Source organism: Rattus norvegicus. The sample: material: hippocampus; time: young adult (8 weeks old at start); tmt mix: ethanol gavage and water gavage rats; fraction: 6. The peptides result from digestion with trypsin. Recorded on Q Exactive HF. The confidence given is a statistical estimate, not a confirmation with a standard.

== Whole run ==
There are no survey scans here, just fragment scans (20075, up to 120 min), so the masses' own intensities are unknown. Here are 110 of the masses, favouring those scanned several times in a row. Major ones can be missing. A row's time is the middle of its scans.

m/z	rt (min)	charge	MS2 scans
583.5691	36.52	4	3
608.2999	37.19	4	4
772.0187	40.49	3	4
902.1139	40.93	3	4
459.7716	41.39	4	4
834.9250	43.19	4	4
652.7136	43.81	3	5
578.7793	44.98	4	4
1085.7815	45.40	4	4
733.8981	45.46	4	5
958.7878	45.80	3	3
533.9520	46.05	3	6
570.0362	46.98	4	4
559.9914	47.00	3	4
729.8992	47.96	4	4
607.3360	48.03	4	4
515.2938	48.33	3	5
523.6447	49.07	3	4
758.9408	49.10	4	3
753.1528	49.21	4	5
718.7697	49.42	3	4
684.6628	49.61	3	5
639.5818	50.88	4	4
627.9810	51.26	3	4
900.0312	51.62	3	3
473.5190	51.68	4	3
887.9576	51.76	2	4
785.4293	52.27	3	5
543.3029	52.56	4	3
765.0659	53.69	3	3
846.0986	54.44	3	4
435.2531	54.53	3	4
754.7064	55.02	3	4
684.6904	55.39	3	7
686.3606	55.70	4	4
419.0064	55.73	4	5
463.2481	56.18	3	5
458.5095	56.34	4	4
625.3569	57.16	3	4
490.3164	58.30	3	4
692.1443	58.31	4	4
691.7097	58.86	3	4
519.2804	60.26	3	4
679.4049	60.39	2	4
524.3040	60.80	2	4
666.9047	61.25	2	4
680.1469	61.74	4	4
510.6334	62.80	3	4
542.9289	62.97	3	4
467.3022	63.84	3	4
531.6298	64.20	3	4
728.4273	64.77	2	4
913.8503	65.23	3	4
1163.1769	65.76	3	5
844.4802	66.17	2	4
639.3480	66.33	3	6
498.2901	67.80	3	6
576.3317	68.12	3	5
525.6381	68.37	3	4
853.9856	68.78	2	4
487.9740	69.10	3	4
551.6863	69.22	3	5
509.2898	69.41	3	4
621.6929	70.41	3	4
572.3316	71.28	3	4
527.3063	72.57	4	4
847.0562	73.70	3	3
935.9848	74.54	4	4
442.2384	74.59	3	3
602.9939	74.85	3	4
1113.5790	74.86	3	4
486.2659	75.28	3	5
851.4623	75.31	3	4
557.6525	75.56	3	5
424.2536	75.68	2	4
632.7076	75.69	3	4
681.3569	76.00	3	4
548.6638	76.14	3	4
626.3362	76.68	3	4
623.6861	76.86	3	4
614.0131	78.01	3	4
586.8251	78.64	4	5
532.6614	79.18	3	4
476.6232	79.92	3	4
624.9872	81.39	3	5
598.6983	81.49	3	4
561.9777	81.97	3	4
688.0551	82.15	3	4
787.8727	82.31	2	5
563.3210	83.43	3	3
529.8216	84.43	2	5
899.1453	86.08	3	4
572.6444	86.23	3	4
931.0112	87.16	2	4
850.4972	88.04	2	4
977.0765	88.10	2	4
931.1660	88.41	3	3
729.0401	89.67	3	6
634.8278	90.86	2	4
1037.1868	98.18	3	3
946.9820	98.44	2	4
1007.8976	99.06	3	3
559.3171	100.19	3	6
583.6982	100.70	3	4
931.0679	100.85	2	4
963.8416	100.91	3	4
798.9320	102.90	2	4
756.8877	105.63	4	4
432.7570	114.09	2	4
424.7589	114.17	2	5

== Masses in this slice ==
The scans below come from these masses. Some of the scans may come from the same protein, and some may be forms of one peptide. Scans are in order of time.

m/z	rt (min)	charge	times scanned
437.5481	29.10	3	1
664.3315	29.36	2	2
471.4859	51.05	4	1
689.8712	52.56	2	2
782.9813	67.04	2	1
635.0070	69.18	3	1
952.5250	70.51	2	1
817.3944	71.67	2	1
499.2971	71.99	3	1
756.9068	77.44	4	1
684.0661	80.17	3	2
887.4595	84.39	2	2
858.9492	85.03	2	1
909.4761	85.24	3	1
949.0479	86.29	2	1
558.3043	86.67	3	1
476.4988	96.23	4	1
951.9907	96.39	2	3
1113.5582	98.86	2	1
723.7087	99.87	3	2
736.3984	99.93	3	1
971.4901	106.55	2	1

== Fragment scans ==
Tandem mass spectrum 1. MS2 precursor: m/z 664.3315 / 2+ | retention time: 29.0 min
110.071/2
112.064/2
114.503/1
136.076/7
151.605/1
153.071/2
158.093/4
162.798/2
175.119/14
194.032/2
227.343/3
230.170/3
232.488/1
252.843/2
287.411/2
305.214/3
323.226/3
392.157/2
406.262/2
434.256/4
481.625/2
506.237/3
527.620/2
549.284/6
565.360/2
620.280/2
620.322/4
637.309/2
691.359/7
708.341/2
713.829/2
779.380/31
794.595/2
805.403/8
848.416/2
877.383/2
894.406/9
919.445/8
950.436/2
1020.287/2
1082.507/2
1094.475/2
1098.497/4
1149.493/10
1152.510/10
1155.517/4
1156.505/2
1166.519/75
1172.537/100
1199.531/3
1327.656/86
Ions assigned:
prec: 1327.656
y7: 779.380
y1: 175.119
y8: 894.406
b6: 919.445
b5: 805.403
immonium Y: 136.076
b4: 691.359
b2: 549.284
y1-NH3: 158.093
b3: 620.322
b1: 434.256
cleaved tag: 305.214
y4-NH3: 506.237
y6: 708.341
y5-NH3: 620.280
b7: 1082.507
a1: 406.262
y5: 637.309
internal NNY: 392.157
y8-NH3: 877.383
Proposed sequence: (tmtpro)-EDAANNYAR
Probability: 99%
From: Tubulin alpha-1A chain (Tuba1a, P68370) (or a close relative)

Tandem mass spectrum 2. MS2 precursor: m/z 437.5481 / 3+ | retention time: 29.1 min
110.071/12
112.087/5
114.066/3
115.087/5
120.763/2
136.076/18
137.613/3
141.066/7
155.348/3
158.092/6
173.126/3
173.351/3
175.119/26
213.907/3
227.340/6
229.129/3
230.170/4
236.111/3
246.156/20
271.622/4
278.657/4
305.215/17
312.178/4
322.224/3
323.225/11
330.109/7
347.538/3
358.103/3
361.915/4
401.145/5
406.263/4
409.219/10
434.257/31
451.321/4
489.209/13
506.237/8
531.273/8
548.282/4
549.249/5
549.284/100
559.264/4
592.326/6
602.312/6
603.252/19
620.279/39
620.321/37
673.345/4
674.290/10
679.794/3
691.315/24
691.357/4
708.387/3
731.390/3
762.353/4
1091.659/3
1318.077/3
Relative to scan 1, this peptide measures about 17.03 Da lighter. The peaks in common include scan 1's b1, b2, b3, b4 and y1. Shifted by that mass: scan 1's y5 to 620.279, y6 to 691.315, y7 to 762.353.
Ions assigned:
b2: 549.284
y5: 620.279
b3: 620.321
b1: 434.257
y1: 175.119
y6: 691.315
y2: 246.156
y5-NH3: 603.252
immonium Y: 136.076
cleaved tag: 305.215
y4-NH3: 489.209
y6-NH3: 674.290
y3: 409.219
y4: 506.237
b2-H2O: 531.273
y1-NH3: 158.092
a3: 592.326
b3-H2O: 602.312
immonium R-NH3: 112.087
b4-H2O: 673.345
b4: 691.357
a1: 406.263
y7: 762.353
y2-NH3: 229.129
Proposed sequence: (tmtpro)-EDAANN(-nh3)YAR
Probability: 70%
From: Tubulin alpha-1A chain (Tuba1a, P68370) (or a close relative), if the peptide is right

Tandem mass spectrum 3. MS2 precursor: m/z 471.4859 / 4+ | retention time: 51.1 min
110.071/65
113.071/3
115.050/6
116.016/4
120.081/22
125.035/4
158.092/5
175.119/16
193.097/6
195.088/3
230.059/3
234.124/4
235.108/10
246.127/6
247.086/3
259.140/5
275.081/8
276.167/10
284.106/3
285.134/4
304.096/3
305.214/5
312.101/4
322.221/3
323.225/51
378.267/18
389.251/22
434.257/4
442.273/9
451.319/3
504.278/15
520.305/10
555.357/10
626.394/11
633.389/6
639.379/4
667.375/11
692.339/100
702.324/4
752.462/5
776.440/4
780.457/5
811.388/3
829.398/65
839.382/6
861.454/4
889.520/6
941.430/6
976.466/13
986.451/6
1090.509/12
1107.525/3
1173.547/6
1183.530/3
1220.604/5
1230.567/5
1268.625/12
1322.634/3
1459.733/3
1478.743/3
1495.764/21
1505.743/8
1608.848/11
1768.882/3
Ions assigned:
y6: 692.339
immonium H: 110.071
y7: 829.398
immonium F: 120.081
y3: 389.251
y1: 175.119
y4: 504.278
y8: 976.466
y9: 1090.509
y2: 276.167
y10-H2O: 1173.547
y1-NH3: 158.092
cleaved tag: 305.214
y2-NH3: 259.140
internal FH: 285.134
internal HG: 195.088
internal GMD: 304.096
y7-H2O: 811.388
Proposed sequence: (tmtpro)-NC(cam)LTNFHGMDLTR
Probability: 99%
From: Small ribosomal subunit protein eS1 (Rps3a, P49242)

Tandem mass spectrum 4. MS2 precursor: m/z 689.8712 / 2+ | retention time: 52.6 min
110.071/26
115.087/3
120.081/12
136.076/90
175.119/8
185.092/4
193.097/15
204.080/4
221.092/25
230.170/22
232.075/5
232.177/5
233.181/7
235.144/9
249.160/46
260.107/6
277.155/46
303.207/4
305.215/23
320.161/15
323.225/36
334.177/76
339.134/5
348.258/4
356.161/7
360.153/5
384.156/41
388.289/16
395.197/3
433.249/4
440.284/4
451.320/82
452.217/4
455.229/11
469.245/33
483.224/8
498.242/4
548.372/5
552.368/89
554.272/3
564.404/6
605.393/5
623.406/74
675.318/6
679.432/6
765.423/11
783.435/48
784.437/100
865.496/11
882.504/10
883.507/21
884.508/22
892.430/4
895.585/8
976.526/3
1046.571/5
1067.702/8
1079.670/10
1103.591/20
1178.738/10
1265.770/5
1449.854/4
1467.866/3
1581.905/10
Ions assigned:
immonium Y: 136.076
y2: 552.368
y1: 451.320
b3: 334.177
y3: 623.406
y4: 783.435
a2: 249.160
b2: 277.155
internal YGY: 384.156
internal YG: 221.092
cleaved tag: 305.215
internal GYV: 320.161
internal YG-CO: 193.097
y4-H2O: 765.423
y5: 882.504
internal YGYV: 483.224
internal VC(cam): 260.107
y3-H2O: 605.393
internal C(cam)A: 232.075
internal C(cam)A-CO: 204.080
Proposed sequence: IYGYVC(cam)ATK(tmtpro)
Probability: 99%
From: Ubiquitin carboxyl-terminal hydrolase CYLD (Cyld, Q66H62)

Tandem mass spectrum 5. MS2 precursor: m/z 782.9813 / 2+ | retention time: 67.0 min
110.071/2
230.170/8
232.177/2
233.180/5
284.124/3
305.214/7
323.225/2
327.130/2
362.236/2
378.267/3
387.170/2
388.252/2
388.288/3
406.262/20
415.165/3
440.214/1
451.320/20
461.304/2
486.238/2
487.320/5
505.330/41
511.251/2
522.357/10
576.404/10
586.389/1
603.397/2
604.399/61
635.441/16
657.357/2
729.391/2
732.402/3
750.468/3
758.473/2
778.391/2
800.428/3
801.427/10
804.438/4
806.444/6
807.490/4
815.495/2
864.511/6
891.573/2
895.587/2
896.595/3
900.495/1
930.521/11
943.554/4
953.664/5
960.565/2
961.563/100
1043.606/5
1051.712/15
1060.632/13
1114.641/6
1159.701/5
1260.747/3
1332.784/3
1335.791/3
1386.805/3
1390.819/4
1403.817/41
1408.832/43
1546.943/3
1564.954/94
Ions assigned:
y7: 961.563
prec: 1564.954
b3: 604.399
b2: 505.330
b1: 406.262
y1: 451.320
y3: 635.441
y8: 1060.632
b7: 930.521
a3: 576.404
y2: 522.357
cleaved tag: 305.214
b9: 1114.641
y6: 864.511
b2-H2O: 487.320
y9: 1159.701
b8: 1043.606
y5: 807.490
y7-H2O: 943.554
y4: 750.468
a1: 378.267
internal PGGD: 327.130
internal PGGDLA: 511.251
b5: 758.473
b6: 815.495
internal PGGDL: 440.214
b3-H2O: 586.389
Proposed sequence: (tmtpro)-TVVPGGDLAK(tmtpro)
Probability: 99%
From: Tubulin alpha-1A chain (Tuba1a, P68370) (or a close relative)

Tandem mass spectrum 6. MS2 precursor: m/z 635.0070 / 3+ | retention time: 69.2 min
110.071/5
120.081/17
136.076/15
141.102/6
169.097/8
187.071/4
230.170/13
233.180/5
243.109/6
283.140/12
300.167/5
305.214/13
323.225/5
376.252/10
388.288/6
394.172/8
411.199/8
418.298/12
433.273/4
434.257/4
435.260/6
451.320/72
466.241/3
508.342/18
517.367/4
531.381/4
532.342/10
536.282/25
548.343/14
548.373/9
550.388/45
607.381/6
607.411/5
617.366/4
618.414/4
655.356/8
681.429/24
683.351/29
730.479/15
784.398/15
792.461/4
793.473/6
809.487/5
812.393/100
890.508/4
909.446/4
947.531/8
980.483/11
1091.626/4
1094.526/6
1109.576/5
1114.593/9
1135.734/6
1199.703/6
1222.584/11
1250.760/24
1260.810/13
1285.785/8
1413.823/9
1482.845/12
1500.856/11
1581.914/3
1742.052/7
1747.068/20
Ions assigned:
b4: 812.393
y1: 451.320
y2: 550.388
b3: 683.351
b2: 536.282
y3: 681.429
immonium F: 120.081
a4: 784.398
cleaved tag: 305.214
internal PAN: 283.140
b6: 980.483
b8: 1222.584
b1: 376.252
a3: 655.356
internal PA: 169.097
internal PANQ: 411.199
internal NQ: 243.109
internal PA-CO: 141.102
b7: 1094.526
y4: 809.487
b5: 909.446
y7: 1091.626
y4-NH3: 792.461
Proposed sequence: (tmtpro)-AC(cam)FEPANQMVK(tmtpro)
Probability: 99%
From: Tubulin alpha-1A chain (Tuba1a, P68370) (or a close relative)

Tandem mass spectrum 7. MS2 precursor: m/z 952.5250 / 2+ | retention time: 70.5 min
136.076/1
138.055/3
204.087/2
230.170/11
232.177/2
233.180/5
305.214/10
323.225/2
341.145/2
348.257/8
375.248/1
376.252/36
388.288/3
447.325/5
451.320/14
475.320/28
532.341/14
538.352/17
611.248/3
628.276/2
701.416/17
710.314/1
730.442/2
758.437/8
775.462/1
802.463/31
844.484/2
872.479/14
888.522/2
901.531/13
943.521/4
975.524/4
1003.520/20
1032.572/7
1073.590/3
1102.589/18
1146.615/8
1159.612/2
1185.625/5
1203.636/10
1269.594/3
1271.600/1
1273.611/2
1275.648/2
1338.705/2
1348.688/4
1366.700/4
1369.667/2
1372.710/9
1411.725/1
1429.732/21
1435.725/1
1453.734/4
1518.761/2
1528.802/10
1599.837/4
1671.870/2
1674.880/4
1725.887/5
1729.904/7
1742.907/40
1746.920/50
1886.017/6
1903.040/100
Ions assigned:
b1: 376.252
y4: 802.463
b2: 475.320
y10: 1429.732
b7: 1003.520
b8: 1102.589
y2: 538.352
y3: 701.416
y1: 451.320
b3: 532.341
b6: 872.479
y5: 901.531
y11: 1528.802
b9: 1203.636
cleaved tag: 305.214
y9: 1372.710
b5: 758.437
y7: 1146.615
a1: 348.257
y6: 1032.572
b9-H2O: 1185.625
a2: 447.325
b10-H2O: 1348.688
prec-H2O^2: 943.521
b11: 1453.734
b10: 1366.700
a7: 975.524
a6: 844.484
y8: 1275.648
a5: 730.442
internal PEN: 341.145
a10: 1338.705
immonium Y: 136.076
b11-H2O: 1435.725
y10-H2O: 1411.725
Proposed sequence: (tmtpro)-AVGPENMVTYSK(tmtpro)
Probability: 99%
From: OX-2 membrane glycoprotein (Cd200, P04218)

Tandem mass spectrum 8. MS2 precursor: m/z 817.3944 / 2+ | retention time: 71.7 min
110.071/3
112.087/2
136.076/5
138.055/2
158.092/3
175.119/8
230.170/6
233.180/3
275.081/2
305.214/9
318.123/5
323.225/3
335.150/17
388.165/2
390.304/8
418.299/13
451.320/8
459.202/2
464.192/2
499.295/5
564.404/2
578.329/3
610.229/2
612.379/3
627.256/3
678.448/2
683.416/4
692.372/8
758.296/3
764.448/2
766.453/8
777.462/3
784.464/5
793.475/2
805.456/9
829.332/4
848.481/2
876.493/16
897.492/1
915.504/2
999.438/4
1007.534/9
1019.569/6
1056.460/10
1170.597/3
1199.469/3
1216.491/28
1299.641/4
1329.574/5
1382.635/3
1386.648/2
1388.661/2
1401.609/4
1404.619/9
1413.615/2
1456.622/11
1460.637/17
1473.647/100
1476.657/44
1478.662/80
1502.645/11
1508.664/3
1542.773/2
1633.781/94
Ions assigned:
prec: 1633.781
y10: 1216.491
y2: 335.150
b6: 876.493
b1: 418.299
y9: 1056.460
cleaved tag: 305.214
b7: 1007.534
b5: 805.456
y1: 175.119
a1: 390.304
b4: 692.372
y2-NH3: 318.123
immonium Y: 136.076
y6: 829.332
y8: 999.438
b9: 1299.641
y5: 758.296
b8: 1170.597
y4: 627.256
b2: 578.329
y1-NH3: 158.092
a5: 777.462
y10-NH3: 1199.469
y4-NH3: 610.229
internal C(cam)GG: 275.081
internal C(cam)GGL: 388.165
y3: 464.192
immonium R-NH3: 112.087
Proposed sequence: (tmtpro)-IC(cam)GGLAMYEC(cam)R
Probability: 99%
From: Ubiquitin carboxyl-terminal hydrolase CYLD (Cyld, Q66H62)

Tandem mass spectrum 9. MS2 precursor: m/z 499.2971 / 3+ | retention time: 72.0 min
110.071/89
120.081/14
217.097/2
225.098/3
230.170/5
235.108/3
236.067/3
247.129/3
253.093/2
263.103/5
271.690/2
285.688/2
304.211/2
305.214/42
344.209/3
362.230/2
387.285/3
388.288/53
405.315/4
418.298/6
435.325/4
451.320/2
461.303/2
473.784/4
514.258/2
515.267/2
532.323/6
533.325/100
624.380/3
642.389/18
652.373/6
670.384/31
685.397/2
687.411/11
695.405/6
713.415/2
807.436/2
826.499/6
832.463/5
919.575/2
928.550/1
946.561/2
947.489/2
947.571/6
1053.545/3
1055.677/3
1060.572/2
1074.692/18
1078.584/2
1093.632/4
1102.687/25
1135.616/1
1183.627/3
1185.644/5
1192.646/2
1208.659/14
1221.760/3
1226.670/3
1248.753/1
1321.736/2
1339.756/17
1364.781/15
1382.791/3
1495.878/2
Ions assigned:
b2: 533.325
immonium H: 110.071
cleaved tag: 305.214
b3: 670.384
b4: 1102.687
a4: 1074.692
a3: 642.389
b6: 1364.781
immonium F: 120.081
b1: 418.298
y4: 826.499
b3-H2O: 652.373
internal K(tmtpro)FD: 695.405
internal FD: 263.103
internal DHK(tmtpro)F: 832.463
internal FD-CO: 235.108
y2: 247.129
internal DH-CO: 225.098
internal DHK(tmtpro): 685.397
prec: 1495.878
y6-H2O: 1060.572
y6: 1078.584
internal DH: 253.093
Proposed sequence: (tmtpro)-LDHK(tmtpro)FDL
Probability: 98%
From: Tubulin alpha-1A chain (Tuba1a, P68370) (or a close relative)

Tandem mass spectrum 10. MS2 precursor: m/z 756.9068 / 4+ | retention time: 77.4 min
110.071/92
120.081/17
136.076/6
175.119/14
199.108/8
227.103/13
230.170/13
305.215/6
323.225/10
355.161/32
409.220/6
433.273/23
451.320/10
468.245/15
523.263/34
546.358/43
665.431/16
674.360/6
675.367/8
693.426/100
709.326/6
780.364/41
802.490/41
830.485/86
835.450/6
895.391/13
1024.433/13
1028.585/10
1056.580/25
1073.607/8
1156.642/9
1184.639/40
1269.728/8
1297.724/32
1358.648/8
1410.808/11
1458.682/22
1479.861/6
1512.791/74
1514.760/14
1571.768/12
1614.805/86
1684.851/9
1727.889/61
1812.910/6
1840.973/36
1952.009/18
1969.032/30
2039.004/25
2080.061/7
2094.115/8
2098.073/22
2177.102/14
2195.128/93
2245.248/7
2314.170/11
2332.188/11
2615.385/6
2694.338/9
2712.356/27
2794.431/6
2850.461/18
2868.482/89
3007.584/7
Ions assigned:
b3: 693.426
y17: 2195.128
immonium H: 110.071
b4: 830.485
y12: 1614.805
y13: 1727.889
b2: 546.358
y7: 780.364
a4: 802.490
b7: 1184.639
y14: 1840.973
y4: 523.263
internal PEQ: 355.161
b8: 1297.724
y15: 1969.032
b6: 1056.580
b1: 433.273
y16: 2098.073
y15-NH3: 1952.009
immonium F: 120.081
a3: 665.431
internal PEQL: 468.245
y17-H2O: 2177.102
y1: 175.119
internal PE: 227.103
y9: 1024.433
y8: 895.391
y18-H2O: 2314.170
b9: 1410.808
y18: 2332.188
a6: 1028.585
a7: 1156.642
a8: 1269.728
internal PE-CO: 199.108
b14: 2245.248
y16-H2O: 2080.061
immonium Y: 136.076
cleaved tag: 305.215
y6: 709.326
y3: 409.220
Proposed sequence: (tmtpro)-QLFHPEQLITGK(tmtpro)EDAAN(deam)NYAR
Probability: 95%
From: Tubulin alpha-1A chain (Tuba1a, P68370) (or a close relative)

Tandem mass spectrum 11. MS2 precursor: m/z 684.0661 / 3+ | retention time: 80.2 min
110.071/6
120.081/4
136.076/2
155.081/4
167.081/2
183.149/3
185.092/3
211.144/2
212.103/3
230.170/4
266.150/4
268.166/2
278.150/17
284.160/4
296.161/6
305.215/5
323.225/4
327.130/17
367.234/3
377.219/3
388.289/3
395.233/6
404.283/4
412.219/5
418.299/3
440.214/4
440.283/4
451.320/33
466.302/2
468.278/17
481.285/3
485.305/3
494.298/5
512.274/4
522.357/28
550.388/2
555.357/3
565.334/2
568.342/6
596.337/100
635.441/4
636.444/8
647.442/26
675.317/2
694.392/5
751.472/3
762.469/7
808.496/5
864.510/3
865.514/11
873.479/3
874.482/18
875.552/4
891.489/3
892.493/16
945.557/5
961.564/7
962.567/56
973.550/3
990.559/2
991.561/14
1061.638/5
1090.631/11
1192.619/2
Against scan 5, this peptide measures about 485.23 Da heavier. Recurring here: that scan's y1, y2, y3, y6 and y7. Shifted by that mass: that scan's b1 to 891.489 (b5 here), b2 to 990.559 (b6 here).
Ions assigned:
b2: 596.337
a6: 962.567
y1: 451.320
y2: 522.357
internal PGGD: 327.130
internal PPT-H2O: 278.150
b1: 468.278
y7: 961.564
internal PPT: 296.161
a2: 568.342
internal PPTVV: 494.298
cleaved tag: 305.215
y3: 635.441
a1: 440.283
internal PGGDL: 440.214
b5-H2O: 873.479
b5: 891.489
y6: 864.510
y7^2: 481.285
internal PGG: 212.103
b6: 990.559
immonium Y: 136.076
Proposed sequence: (tmtpro)-YQPPTVVPGGDLAK(tmtpro)
Probability: 99%
From: Tubulin alpha-1A chain (Tuba1a, P68370) (or a close relative)

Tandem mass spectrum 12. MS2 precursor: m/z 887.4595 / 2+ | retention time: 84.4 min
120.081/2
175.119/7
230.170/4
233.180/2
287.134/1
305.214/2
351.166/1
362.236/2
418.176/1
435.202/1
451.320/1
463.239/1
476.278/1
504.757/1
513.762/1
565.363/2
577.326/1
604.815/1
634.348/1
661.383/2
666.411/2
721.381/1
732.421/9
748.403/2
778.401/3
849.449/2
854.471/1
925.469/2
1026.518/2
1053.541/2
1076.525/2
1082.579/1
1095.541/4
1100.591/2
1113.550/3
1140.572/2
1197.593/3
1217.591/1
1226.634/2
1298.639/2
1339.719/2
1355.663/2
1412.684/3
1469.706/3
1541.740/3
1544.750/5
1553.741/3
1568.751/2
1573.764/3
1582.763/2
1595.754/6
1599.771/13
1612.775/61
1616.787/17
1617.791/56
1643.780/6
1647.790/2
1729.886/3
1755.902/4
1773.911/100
Ions assigned:
prec: 1773.911
y1: 175.119
b10-H2O: 1095.541
b7: 778.401
y11: 1197.593
b10: 1113.550
y14: 1412.684
immonium F: 120.081
b12: 1339.719
b11: 1226.634
y9: 1053.541
b8: 925.469
b1: 362.236
y6: 748.403
cleaved tag: 305.214
y13: 1355.663
y7: 849.449
b9: 1026.518
y12: 1298.639
y10: 1140.572
b6: 721.381
y3-NH3: 418.176
b4: 577.326
b5: 634.348
y3: 435.202
b3: 476.278
y2-NH3: 287.134
Proposed sequence: (tmtpro)-GGGTGSGFTSLLMER
Probability: 99%
From: Tubulin alpha-1A chain (Tuba1a, P68370) (or a close relative)

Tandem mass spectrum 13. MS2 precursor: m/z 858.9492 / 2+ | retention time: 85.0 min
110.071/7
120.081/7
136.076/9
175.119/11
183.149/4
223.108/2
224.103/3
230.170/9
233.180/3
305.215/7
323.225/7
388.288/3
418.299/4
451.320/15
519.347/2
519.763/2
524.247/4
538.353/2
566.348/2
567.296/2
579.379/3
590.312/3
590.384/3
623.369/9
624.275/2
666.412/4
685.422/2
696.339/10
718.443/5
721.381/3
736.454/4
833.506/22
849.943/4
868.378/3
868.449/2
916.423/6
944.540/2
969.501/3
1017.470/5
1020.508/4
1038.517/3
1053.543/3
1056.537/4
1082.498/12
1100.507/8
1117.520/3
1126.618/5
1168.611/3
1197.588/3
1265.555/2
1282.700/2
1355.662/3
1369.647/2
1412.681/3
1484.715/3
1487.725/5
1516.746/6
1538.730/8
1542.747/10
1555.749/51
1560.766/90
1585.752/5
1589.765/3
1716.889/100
Relative to scan 12, this peptide measures about 57.02 Da lighter. Shared peaks include that scan's y1, y9, y11 and y13. Shifted by that mass: that scan's b7 to 721.381 (b6 here), b8 to 868.449 (b7 here), b9 to 969.501 (b8 here), b10 to 1056.537 (b9 here), b12 to 1282.700 (b11 here).
Ions assigned:
prec: 1716.889
y1: 175.119
cleaved tag: 305.215
immonium F: 120.081
prec-H2O^2: 849.943
b9: 1056.537
b9-H2O: 1038.517
y13: 1355.662
b6: 721.381
y11: 1197.588
y9: 1053.543
b8: 969.501
b7: 868.449
b11: 1282.700
Proposed sequence: (tmtpro)-GGTGSGFTSLLMER
Probability: 90%
From: Tubulin alpha-1A chain (Tuba1a, P68370) (or a close relative)

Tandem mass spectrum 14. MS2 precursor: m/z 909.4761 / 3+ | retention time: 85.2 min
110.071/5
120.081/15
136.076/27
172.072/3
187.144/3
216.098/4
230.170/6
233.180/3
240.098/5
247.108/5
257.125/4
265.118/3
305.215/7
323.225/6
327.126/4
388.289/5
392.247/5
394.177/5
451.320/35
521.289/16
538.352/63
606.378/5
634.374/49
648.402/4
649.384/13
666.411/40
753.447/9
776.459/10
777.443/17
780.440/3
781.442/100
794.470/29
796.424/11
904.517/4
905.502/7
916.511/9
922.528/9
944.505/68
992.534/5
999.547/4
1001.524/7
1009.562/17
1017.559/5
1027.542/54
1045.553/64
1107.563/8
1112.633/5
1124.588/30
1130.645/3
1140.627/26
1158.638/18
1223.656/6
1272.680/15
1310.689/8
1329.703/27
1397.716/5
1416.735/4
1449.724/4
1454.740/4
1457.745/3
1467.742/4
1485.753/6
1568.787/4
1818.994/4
Ions assigned:
b4: 781.442
b5: 944.505
b6: 1045.553
y2: 538.352
b6-H2O: 1027.542
b3: 634.374
y3: 666.411
y1: 451.320
y7: 1124.588
y4: 794.470
b9: 1329.703
immonium Y: 136.076
b7-H2O: 1140.627
b7: 1158.638
y6: 1009.562
y4-NH3: 777.443
b2: 521.289
b8: 1272.680
immonium F: 120.081
y3-NH3: 649.384
y4-H2O: 776.459
a4: 753.447
a5: 916.511
y5: 922.528
y7-NH3: 1107.563
y9: 1310.689
y5-NH3: 905.502
cleaved tag: 305.215
y8: 1223.656
b11-H2O: 1485.753
y10: 1397.716
internal YT-H2O: 247.108
a3: 606.378
a6: 1017.559
b1: 392.247
y6-NH3: 992.534
y5-H2O: 904.517
b10: 1416.735
y11: 1454.740
y3-H2O: 648.402
internal QQ: 257.125
internal SQ: 216.098
y12: 1568.787
internal NG: 172.072
a7: 1130.645
internal YT: 265.118
Proposed sequence: (tmtpro)-SELFYTLNGSSVDSQQQSK(tmtpro)
Probability: 99%
From: Ubiquitin carboxyl-terminal hydrolase CYLD (Cyld, Q66H62)

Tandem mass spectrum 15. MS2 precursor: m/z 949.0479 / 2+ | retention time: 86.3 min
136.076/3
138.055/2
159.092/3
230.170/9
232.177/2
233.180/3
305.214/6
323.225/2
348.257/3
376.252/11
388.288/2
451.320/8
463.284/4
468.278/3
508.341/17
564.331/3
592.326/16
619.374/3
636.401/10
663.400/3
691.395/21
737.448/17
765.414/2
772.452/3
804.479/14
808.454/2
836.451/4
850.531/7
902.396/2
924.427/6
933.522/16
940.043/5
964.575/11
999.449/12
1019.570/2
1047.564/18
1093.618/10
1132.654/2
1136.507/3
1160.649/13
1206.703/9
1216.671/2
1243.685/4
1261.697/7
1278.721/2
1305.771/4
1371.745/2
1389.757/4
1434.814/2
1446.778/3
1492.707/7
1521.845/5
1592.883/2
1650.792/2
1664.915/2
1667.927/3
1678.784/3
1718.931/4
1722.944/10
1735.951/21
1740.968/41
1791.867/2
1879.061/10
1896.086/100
Ions assigned:
b4: 691.395
b7: 1047.564
y4: 737.448
y2: 508.341
b3: 592.326
b6: 933.522
b5: 804.479
b8: 1160.649
y6: 964.575
b1: 376.252
y3: 636.401
y7: 1093.618
y8: 1206.703
y1: 451.320
b9: 1261.697
y5: 850.531
cleaved tag: 305.214
prec-H2O^2: 940.043
y11: 1521.845
b10: 1389.757
y9: 1305.771
b2: 463.284
b9-H2O: 1243.685
a4: 663.400
y3-NH3: 619.374
a3: 564.331
a1: 348.257
b11: 1446.778
b10-H2O: 1371.745
a8: 1132.654
a7: 1019.570
y10: 1434.814
Proposed sequence: (tmtpro)-ASEVLENLTQGK(tmtpro)
Probability: 99%
From: Trafficking protein particle complex subunit 11 (Trappc11, D3ZHI8)

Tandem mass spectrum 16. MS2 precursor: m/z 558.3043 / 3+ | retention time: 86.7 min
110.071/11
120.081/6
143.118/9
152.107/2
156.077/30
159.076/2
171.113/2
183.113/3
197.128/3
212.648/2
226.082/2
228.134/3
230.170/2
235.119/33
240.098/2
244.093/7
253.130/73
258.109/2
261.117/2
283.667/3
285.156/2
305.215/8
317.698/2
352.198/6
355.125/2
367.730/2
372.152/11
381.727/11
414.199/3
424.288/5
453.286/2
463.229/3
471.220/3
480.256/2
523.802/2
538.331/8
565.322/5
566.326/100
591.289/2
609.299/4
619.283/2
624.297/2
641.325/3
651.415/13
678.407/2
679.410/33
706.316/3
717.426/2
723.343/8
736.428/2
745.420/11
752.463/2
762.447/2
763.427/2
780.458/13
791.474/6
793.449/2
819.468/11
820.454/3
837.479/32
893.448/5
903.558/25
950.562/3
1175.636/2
Ions assigned:
b2: 566.326
y2: 253.130
b3: 679.410
y2-H2O: 235.119
b5: 837.479
y1: 156.077
b4: 780.458
a3: 651.415
internal NEQ: 372.152
b5-H2O: 819.468
immonium H: 110.071
internal GL-CO: 143.118
y6: 723.343
a2: 538.331
cleaved tag: 305.215
internal NE: 244.093
immonium F: 120.081
y3: 352.198
y8: 893.448
a1: 424.288
y5: 609.299
b6: 950.562
y4-NH3: 463.229
internal NL: 228.134
internal NEQV: 471.220
internal GLNE: 414.199
b5-NH3: 820.454
y6-NH3: 706.316
internal VP: 197.128
y5-H2O: 591.289
b8-H2O: 1175.636
internal NE-H2O: 226.082
b4-NH3: 763.427
internal GL: 171.113
internal EQ-H2O: 240.098
y4: 480.256
b4-H2O: 762.447
internal EQ: 258.109
internal GLN: 285.156
internal TG: 159.076
a4: 752.463
Proposed sequence: (tmtpro)-FNLTGLNEQVPH
Probability: 99%
From: Casein kinase II subunit beta (Csnk2b, P67874)

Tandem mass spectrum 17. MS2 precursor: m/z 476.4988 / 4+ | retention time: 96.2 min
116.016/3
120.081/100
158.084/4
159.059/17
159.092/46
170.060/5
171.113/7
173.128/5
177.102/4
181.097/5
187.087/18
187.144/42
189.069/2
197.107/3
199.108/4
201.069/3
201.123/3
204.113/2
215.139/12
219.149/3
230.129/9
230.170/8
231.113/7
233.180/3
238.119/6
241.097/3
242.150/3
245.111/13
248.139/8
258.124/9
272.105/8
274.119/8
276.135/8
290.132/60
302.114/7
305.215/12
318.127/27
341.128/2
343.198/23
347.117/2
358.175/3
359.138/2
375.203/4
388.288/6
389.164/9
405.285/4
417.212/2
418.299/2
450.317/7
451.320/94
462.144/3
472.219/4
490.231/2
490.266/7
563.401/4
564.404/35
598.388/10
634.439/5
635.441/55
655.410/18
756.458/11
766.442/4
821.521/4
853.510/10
Ions assigned:
immonium F: 120.081
y1: 451.320
immonium W: 159.092
a2: 187.144
b3: 343.198
y3: 655.410
b2: 215.139
cleaved tag: 305.215
y4: 756.458
y2: 598.388
y5: 853.510
internal QF-CO: 248.139
internal QF: 276.135
internal DW-CO: 274.119
b4: 490.266
internal PT-CO: 171.113
internal DW: 302.114
internal PT-H2O: 181.097
internal QFV: 375.203
internal PT: 199.108
internal IQ: 242.150
internal DWC(cam): 462.144
internal QFVD: 490.231
internal WC(cam): 347.117
internal C(cam)PT-H2O: 341.128
internal C(cam)PT: 359.138
Proposed sequence: TIQFVDWC(cam)PTGFK(tmtpro)
Probability: 99%
From: Tubulin alpha-1A chain (Tuba1a, P68370) (or a close relative)

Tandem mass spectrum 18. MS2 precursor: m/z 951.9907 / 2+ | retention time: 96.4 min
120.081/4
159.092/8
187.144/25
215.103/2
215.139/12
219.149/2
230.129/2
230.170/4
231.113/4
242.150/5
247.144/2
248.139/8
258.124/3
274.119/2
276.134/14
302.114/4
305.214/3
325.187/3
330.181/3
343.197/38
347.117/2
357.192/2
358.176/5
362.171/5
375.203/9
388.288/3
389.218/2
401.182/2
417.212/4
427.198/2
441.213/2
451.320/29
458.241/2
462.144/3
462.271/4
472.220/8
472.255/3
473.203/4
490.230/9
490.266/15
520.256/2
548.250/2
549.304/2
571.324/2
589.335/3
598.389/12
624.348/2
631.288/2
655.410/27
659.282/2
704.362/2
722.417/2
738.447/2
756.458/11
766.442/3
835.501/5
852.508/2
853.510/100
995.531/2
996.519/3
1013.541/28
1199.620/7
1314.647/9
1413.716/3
Same neutral mass as scan 17, in a different charge state and at about the same time. Recurring here: scan 17's b2, b3, b4, y1, y2, y3, y4 and y5.
Ions assigned:
y5: 853.510
b3: 343.197
y1: 451.320
y6: 1013.541
y3: 655.410
a2: 187.144
b4: 490.266
internal QF: 276.134
b2: 215.139
y2: 598.389
y4: 756.458
y8: 1314.647
internal QFV: 375.203
internal QFVD: 490.230
internal QF-CO: 248.139
immonium W: 159.092
y7: 1199.620
y5-H2O: 835.501
internal FVD: 362.171
internal IQ: 242.150
internal DW: 302.114
immonium F: 120.081
a4: 462.271
cleaved tag: 305.214
internal DWC(cam): 462.144
b4-H2O: 472.255
y6-NH3: 996.519
b3-H2O: 325.187
b5: 589.335
y9: 1413.716
b6: 704.362
internal VD: 215.103
b5-H2O: 571.324
internal DW-CO: 274.119
internal IQF: 389.218
internal WC(cam): 347.117
internal FV-CO: 219.149
y4-H2O: 738.447
internal VDW: 401.182
internal FV: 247.144
y6-H2O: 995.531
internal FVDW: 548.250
Proposed sequence: TIQFVDWC(cam)PTGFK(tmtpro)
Probability: 99%
From: Tubulin alpha-1A chain (Tuba1a, P68370) (or a close relative)

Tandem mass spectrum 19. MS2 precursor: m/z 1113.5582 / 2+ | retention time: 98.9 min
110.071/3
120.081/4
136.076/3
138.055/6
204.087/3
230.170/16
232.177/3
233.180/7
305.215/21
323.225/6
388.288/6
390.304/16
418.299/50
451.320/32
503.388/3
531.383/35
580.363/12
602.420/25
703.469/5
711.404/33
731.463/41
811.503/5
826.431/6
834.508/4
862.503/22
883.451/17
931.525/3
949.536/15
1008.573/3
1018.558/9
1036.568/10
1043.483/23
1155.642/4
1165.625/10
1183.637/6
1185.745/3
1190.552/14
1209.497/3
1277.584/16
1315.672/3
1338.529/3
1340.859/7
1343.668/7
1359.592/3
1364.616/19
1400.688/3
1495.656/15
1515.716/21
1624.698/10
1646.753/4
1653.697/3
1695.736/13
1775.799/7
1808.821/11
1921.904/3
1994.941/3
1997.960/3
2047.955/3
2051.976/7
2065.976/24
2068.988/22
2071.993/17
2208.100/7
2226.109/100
Ions assigned:
prec: 2226.109
b1: 418.299
b4: 731.463
b2: 531.383
y3: 711.404
y1: 451.320
b3: 602.420
y6: 1043.483
b5: 862.503
cleaved tag: 305.215
b11: 1515.716
y9: 1364.616
y5: 883.451
a1: 390.304
y8: 1277.584
b6: 949.536
y10: 1495.656
y7: 1190.552
y12: 1695.736
y2: 580.363
y13: 1808.821
y11: 1624.698
b7: 1036.568
b8-H2O: 1165.625
b7-H2O: 1018.558
b13: 1775.799
b9: 1343.668
y4: 826.431
b8: 1183.637
a4: 703.469
b12: 1646.753
immonium F: 120.081
a8: 1155.642
a5: 834.508
a9: 1315.672
b6-H2O: 931.525
a2: 503.388
b10: 1400.688
a7: 1008.573
Proposed sequence: (tmtpro)-LLAEMSSFC(cam)GDMEK(tmtpro)
Probability: 99%
From: Apoptosis inhibitor 5 (Api5, B1WC49)

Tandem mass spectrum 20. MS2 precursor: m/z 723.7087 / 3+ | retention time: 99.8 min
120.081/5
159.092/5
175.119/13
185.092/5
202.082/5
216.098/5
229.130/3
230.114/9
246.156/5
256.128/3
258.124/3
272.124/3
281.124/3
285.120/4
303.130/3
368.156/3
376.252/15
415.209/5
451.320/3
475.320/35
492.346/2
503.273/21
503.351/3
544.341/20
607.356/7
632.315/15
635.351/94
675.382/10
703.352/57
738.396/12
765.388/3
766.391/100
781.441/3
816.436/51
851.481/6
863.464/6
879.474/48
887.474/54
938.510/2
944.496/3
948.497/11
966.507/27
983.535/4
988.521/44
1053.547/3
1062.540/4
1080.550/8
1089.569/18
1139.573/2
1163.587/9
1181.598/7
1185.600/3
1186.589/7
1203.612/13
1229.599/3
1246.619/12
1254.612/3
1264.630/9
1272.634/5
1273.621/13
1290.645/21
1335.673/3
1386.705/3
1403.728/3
Ions assigned:
b4: 766.391
b3: 635.351
y6: 703.352
y8: 887.474
y7: 816.436
b5: 879.474
y9: 988.521
b2: 475.320
b6: 966.507
y4: 503.273
y12: 1290.645
y10: 1089.569
y5: 632.315
b1: 376.252
y11: 1203.612
y12-NH3: 1273.621
y1: 175.119
a4: 738.396
b6-H2O: 948.497
b9-H2O: 1264.630
b8-H2O: 1163.587
b7: 1080.550
a3: 607.356
b8: 1181.598
y11-NH3: 1186.589
a5: 851.481
y12-H2O: 1272.634
internal SN: 202.082
immonium W: 159.092
y3-NH3: 415.209
y2: 246.156
internal NT: 216.098
internal SNT-H2O: 285.120
b7-H2O: 1062.540
y2-NH3: 229.130
internal SNT: 303.130
y13: 1403.728
b10-H2O: 1335.673
internal AEA: 272.124
internal AW: 258.124
y11-H2O: 1185.600
y13-NH3: 1386.705
a6: 938.510
Proposed sequence: (tmtpro)-AVC(cam)MLSNTTAIAEAWAR
Probability: 99%
From: Tubulin alpha-1A chain (Tuba1a, P68370) (or a close relative)

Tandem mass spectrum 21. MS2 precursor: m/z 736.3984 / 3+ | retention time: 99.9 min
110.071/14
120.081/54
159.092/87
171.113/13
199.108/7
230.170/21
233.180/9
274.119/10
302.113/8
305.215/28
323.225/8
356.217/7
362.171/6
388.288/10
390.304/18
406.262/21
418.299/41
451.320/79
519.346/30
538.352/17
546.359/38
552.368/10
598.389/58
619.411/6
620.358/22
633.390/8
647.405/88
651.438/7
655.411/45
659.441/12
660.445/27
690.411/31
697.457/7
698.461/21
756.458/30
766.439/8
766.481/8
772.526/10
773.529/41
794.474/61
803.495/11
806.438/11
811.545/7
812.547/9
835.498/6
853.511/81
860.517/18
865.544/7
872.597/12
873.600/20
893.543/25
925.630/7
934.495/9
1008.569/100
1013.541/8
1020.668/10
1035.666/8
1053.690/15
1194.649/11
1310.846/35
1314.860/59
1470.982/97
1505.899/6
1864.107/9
Compared with scan 18, this peptide measures about 304.21 Da heavier. Shared peaks include that scan's y1, y2, y3, y4, y5 and y6. Moved by the same mass: that scan's b2 to 519.346, b3 to 647.405, b4 to 794.474, b5 to 893.543, b6 to 1008.569.
Ions assigned:
b6: 1008.569
b3: 647.405
immonium W: 159.092
y5: 853.511
y1: 451.320
b4: 794.474
y2: 598.389
immonium F: 120.081
y3: 655.411
y4: 756.458
b2: 519.346
cleaved tag: 305.215
b5: 893.543
b1: 406.262
internal PT-CO: 171.113
b7: 1194.649
internal DW-CO: 274.119
internal DW: 302.113
a4: 766.481
y6: 1013.541
internal PT: 199.108
a5: 865.544
a3: 619.411
internal FVD: 362.171
y5-H2O: 835.498
Proposed sequence: (tmtpro)-TIQFVDWC(cam)PTGFK(tmtpro)
Probability: 99%
From: Tubulin alpha-1A chain (Tuba1a, P68370) (or a close relative)

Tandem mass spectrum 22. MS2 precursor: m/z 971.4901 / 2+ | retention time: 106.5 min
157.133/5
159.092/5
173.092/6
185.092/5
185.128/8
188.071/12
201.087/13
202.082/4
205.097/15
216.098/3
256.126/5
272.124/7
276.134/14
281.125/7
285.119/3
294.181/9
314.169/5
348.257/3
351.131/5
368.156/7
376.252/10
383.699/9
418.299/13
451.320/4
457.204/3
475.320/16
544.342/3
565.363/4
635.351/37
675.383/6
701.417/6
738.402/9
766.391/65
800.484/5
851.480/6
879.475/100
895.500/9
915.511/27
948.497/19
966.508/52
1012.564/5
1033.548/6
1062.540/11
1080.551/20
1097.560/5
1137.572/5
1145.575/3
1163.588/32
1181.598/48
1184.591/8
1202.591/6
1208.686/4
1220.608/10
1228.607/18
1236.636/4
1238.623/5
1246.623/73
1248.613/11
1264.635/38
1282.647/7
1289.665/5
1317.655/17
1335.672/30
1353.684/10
Relative to scan 20, the neutral mass is about 227.14 Da lighter. Shared peaks include scan 20's b1, b2, b3, b4, b5, b6, b7 and b8. Moved by the same mass: that scan's y4 to 276.134 (y2 here).
Ions assigned:
b5: 879.475
b4: 766.391
b6: 966.508
b8: 1181.598
b9-H2O: 1264.635
b3: 635.351
b8-H2O: 1163.588
b10-H2O: 1335.672
b7: 1080.551
b6-H2O: 948.497
b2: 475.320
y1: 205.097
y2: 276.134
internal AE: 201.087
b7-H2O: 1062.540
b1: 376.252
b10: 1353.684
internal AI: 185.128
b9: 1282.647
internal AEA: 272.124
a5: 851.480
internal TA: 173.092
internal IAE: 314.169
internal AI-CO: 157.133
immonium W: 159.092
internal SN: 202.082
internal NT: 216.098
a1: 348.257
Proposed sequence: (tmtpro)-AVC(cam)MLSNTTAIAEAW
Probability: 99%
From: Tubulin alpha-1A chain (Tuba1a, P68370) (or a close relative)

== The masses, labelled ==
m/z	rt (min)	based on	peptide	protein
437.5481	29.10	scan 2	(tmtpro)-EDAANN(-nh3)YAR (uncertain)	Tuba1a (or a close relative), if the peptide is right
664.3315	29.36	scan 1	(tmtpro)-EDAANNYAR	Tuba1a (or a close relative)
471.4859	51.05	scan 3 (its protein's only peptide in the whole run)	(tmtpro)-NC(cam)LTNFHGMDLTR	Rps3a (rests on one peptide)
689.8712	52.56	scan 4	IYGYVC(cam)ATK(tmtpro)	Cyld
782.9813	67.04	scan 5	(tmtpro)-TVVPGGDLAK(tmtpro)	Tuba1a (or a close relative)
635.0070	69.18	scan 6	(tmtpro)-AC(cam)FEPANQMVK(tmtpro)	Tuba1a (or a close relative)
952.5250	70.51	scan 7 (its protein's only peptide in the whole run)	(tmtpro)-AVGPENMVTYSK(tmtpro)	Cd200 (rests on one peptide)
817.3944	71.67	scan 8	(tmtpro)-IC(cam)GGLAMYEC(cam)R	Cyld
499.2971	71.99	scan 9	(tmtpro)-LDHK(tmtpro)FDL	Tuba1a (or a close relative)
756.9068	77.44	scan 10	(tmtpro)-QLFHPEQLITGK(tmtpro)EDAAN(deam)NYAR	Tuba1a (or a close relative)
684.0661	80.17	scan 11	(tmtpro)-YQPPTVVPGGDLAK(tmtpro)	Tuba1a (or a close relative)
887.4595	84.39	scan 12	(tmtpro)-GGGTGSGFTSLLMER	Tuba1a (or a close relative)
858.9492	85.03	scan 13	(tmtpro)-GGTGSGFTSLLMER	Tuba1a (or a close relative)
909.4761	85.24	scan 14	(tmtpro)-SELFYTLNGSSVDSQQQSK(tmtpro)	Cyld
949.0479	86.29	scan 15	(tmtpro)-ASEVLENLTQGK(tmtpro)	Trappc11
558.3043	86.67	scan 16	(tmtpro)-FNLTGLNEQVPH	Csnk2b
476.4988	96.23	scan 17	TIQFVDWC(cam)PTGFK(tmtpro)	Tuba1a (or a close relative)
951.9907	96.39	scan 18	TIQFVDWC(cam)PTGFK(tmtpro)	Tuba1a (or a close relative)
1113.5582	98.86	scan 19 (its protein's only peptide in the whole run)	(tmtpro)-LLAEMSSFC(cam)GDMEK(tmtpro)	Api5 (rests on one peptide)
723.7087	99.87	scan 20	(tmtpro)-AVC(cam)MLSNTTAIAEAWAR	Tuba1a (or a close relative)
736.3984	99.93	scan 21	(tmtpro)-TIQFVDWC(cam)PTGFK(tmtpro)	Tuba1a (or a close relative)
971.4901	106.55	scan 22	(tmtpro)-AVC(cam)MLSNTTAIAEAW	Tuba1a (or a close relative)

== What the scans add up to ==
- Scans 1, 5, 6, 9, 10, 11, 12, 13, 17, 18, 20, 21 and 22: 11 peptides of Tubulin alpha-1A chain (Tuba1a, P68370). These scans cover residues 85-105, 142-156, 294-304, 340-352, 357-370 and 374-397 of its 451 residues. Each could also come from a close relative. Scan 2 may belong here too.
- Scans 4, 8 and 14: 3 peptides of Ubiquitin carboxyl-terminal hydrolase CYLD (Cyld, Q66H62). These scans cover residues 349-367, 647-655 and 787-797 of its 953 residues.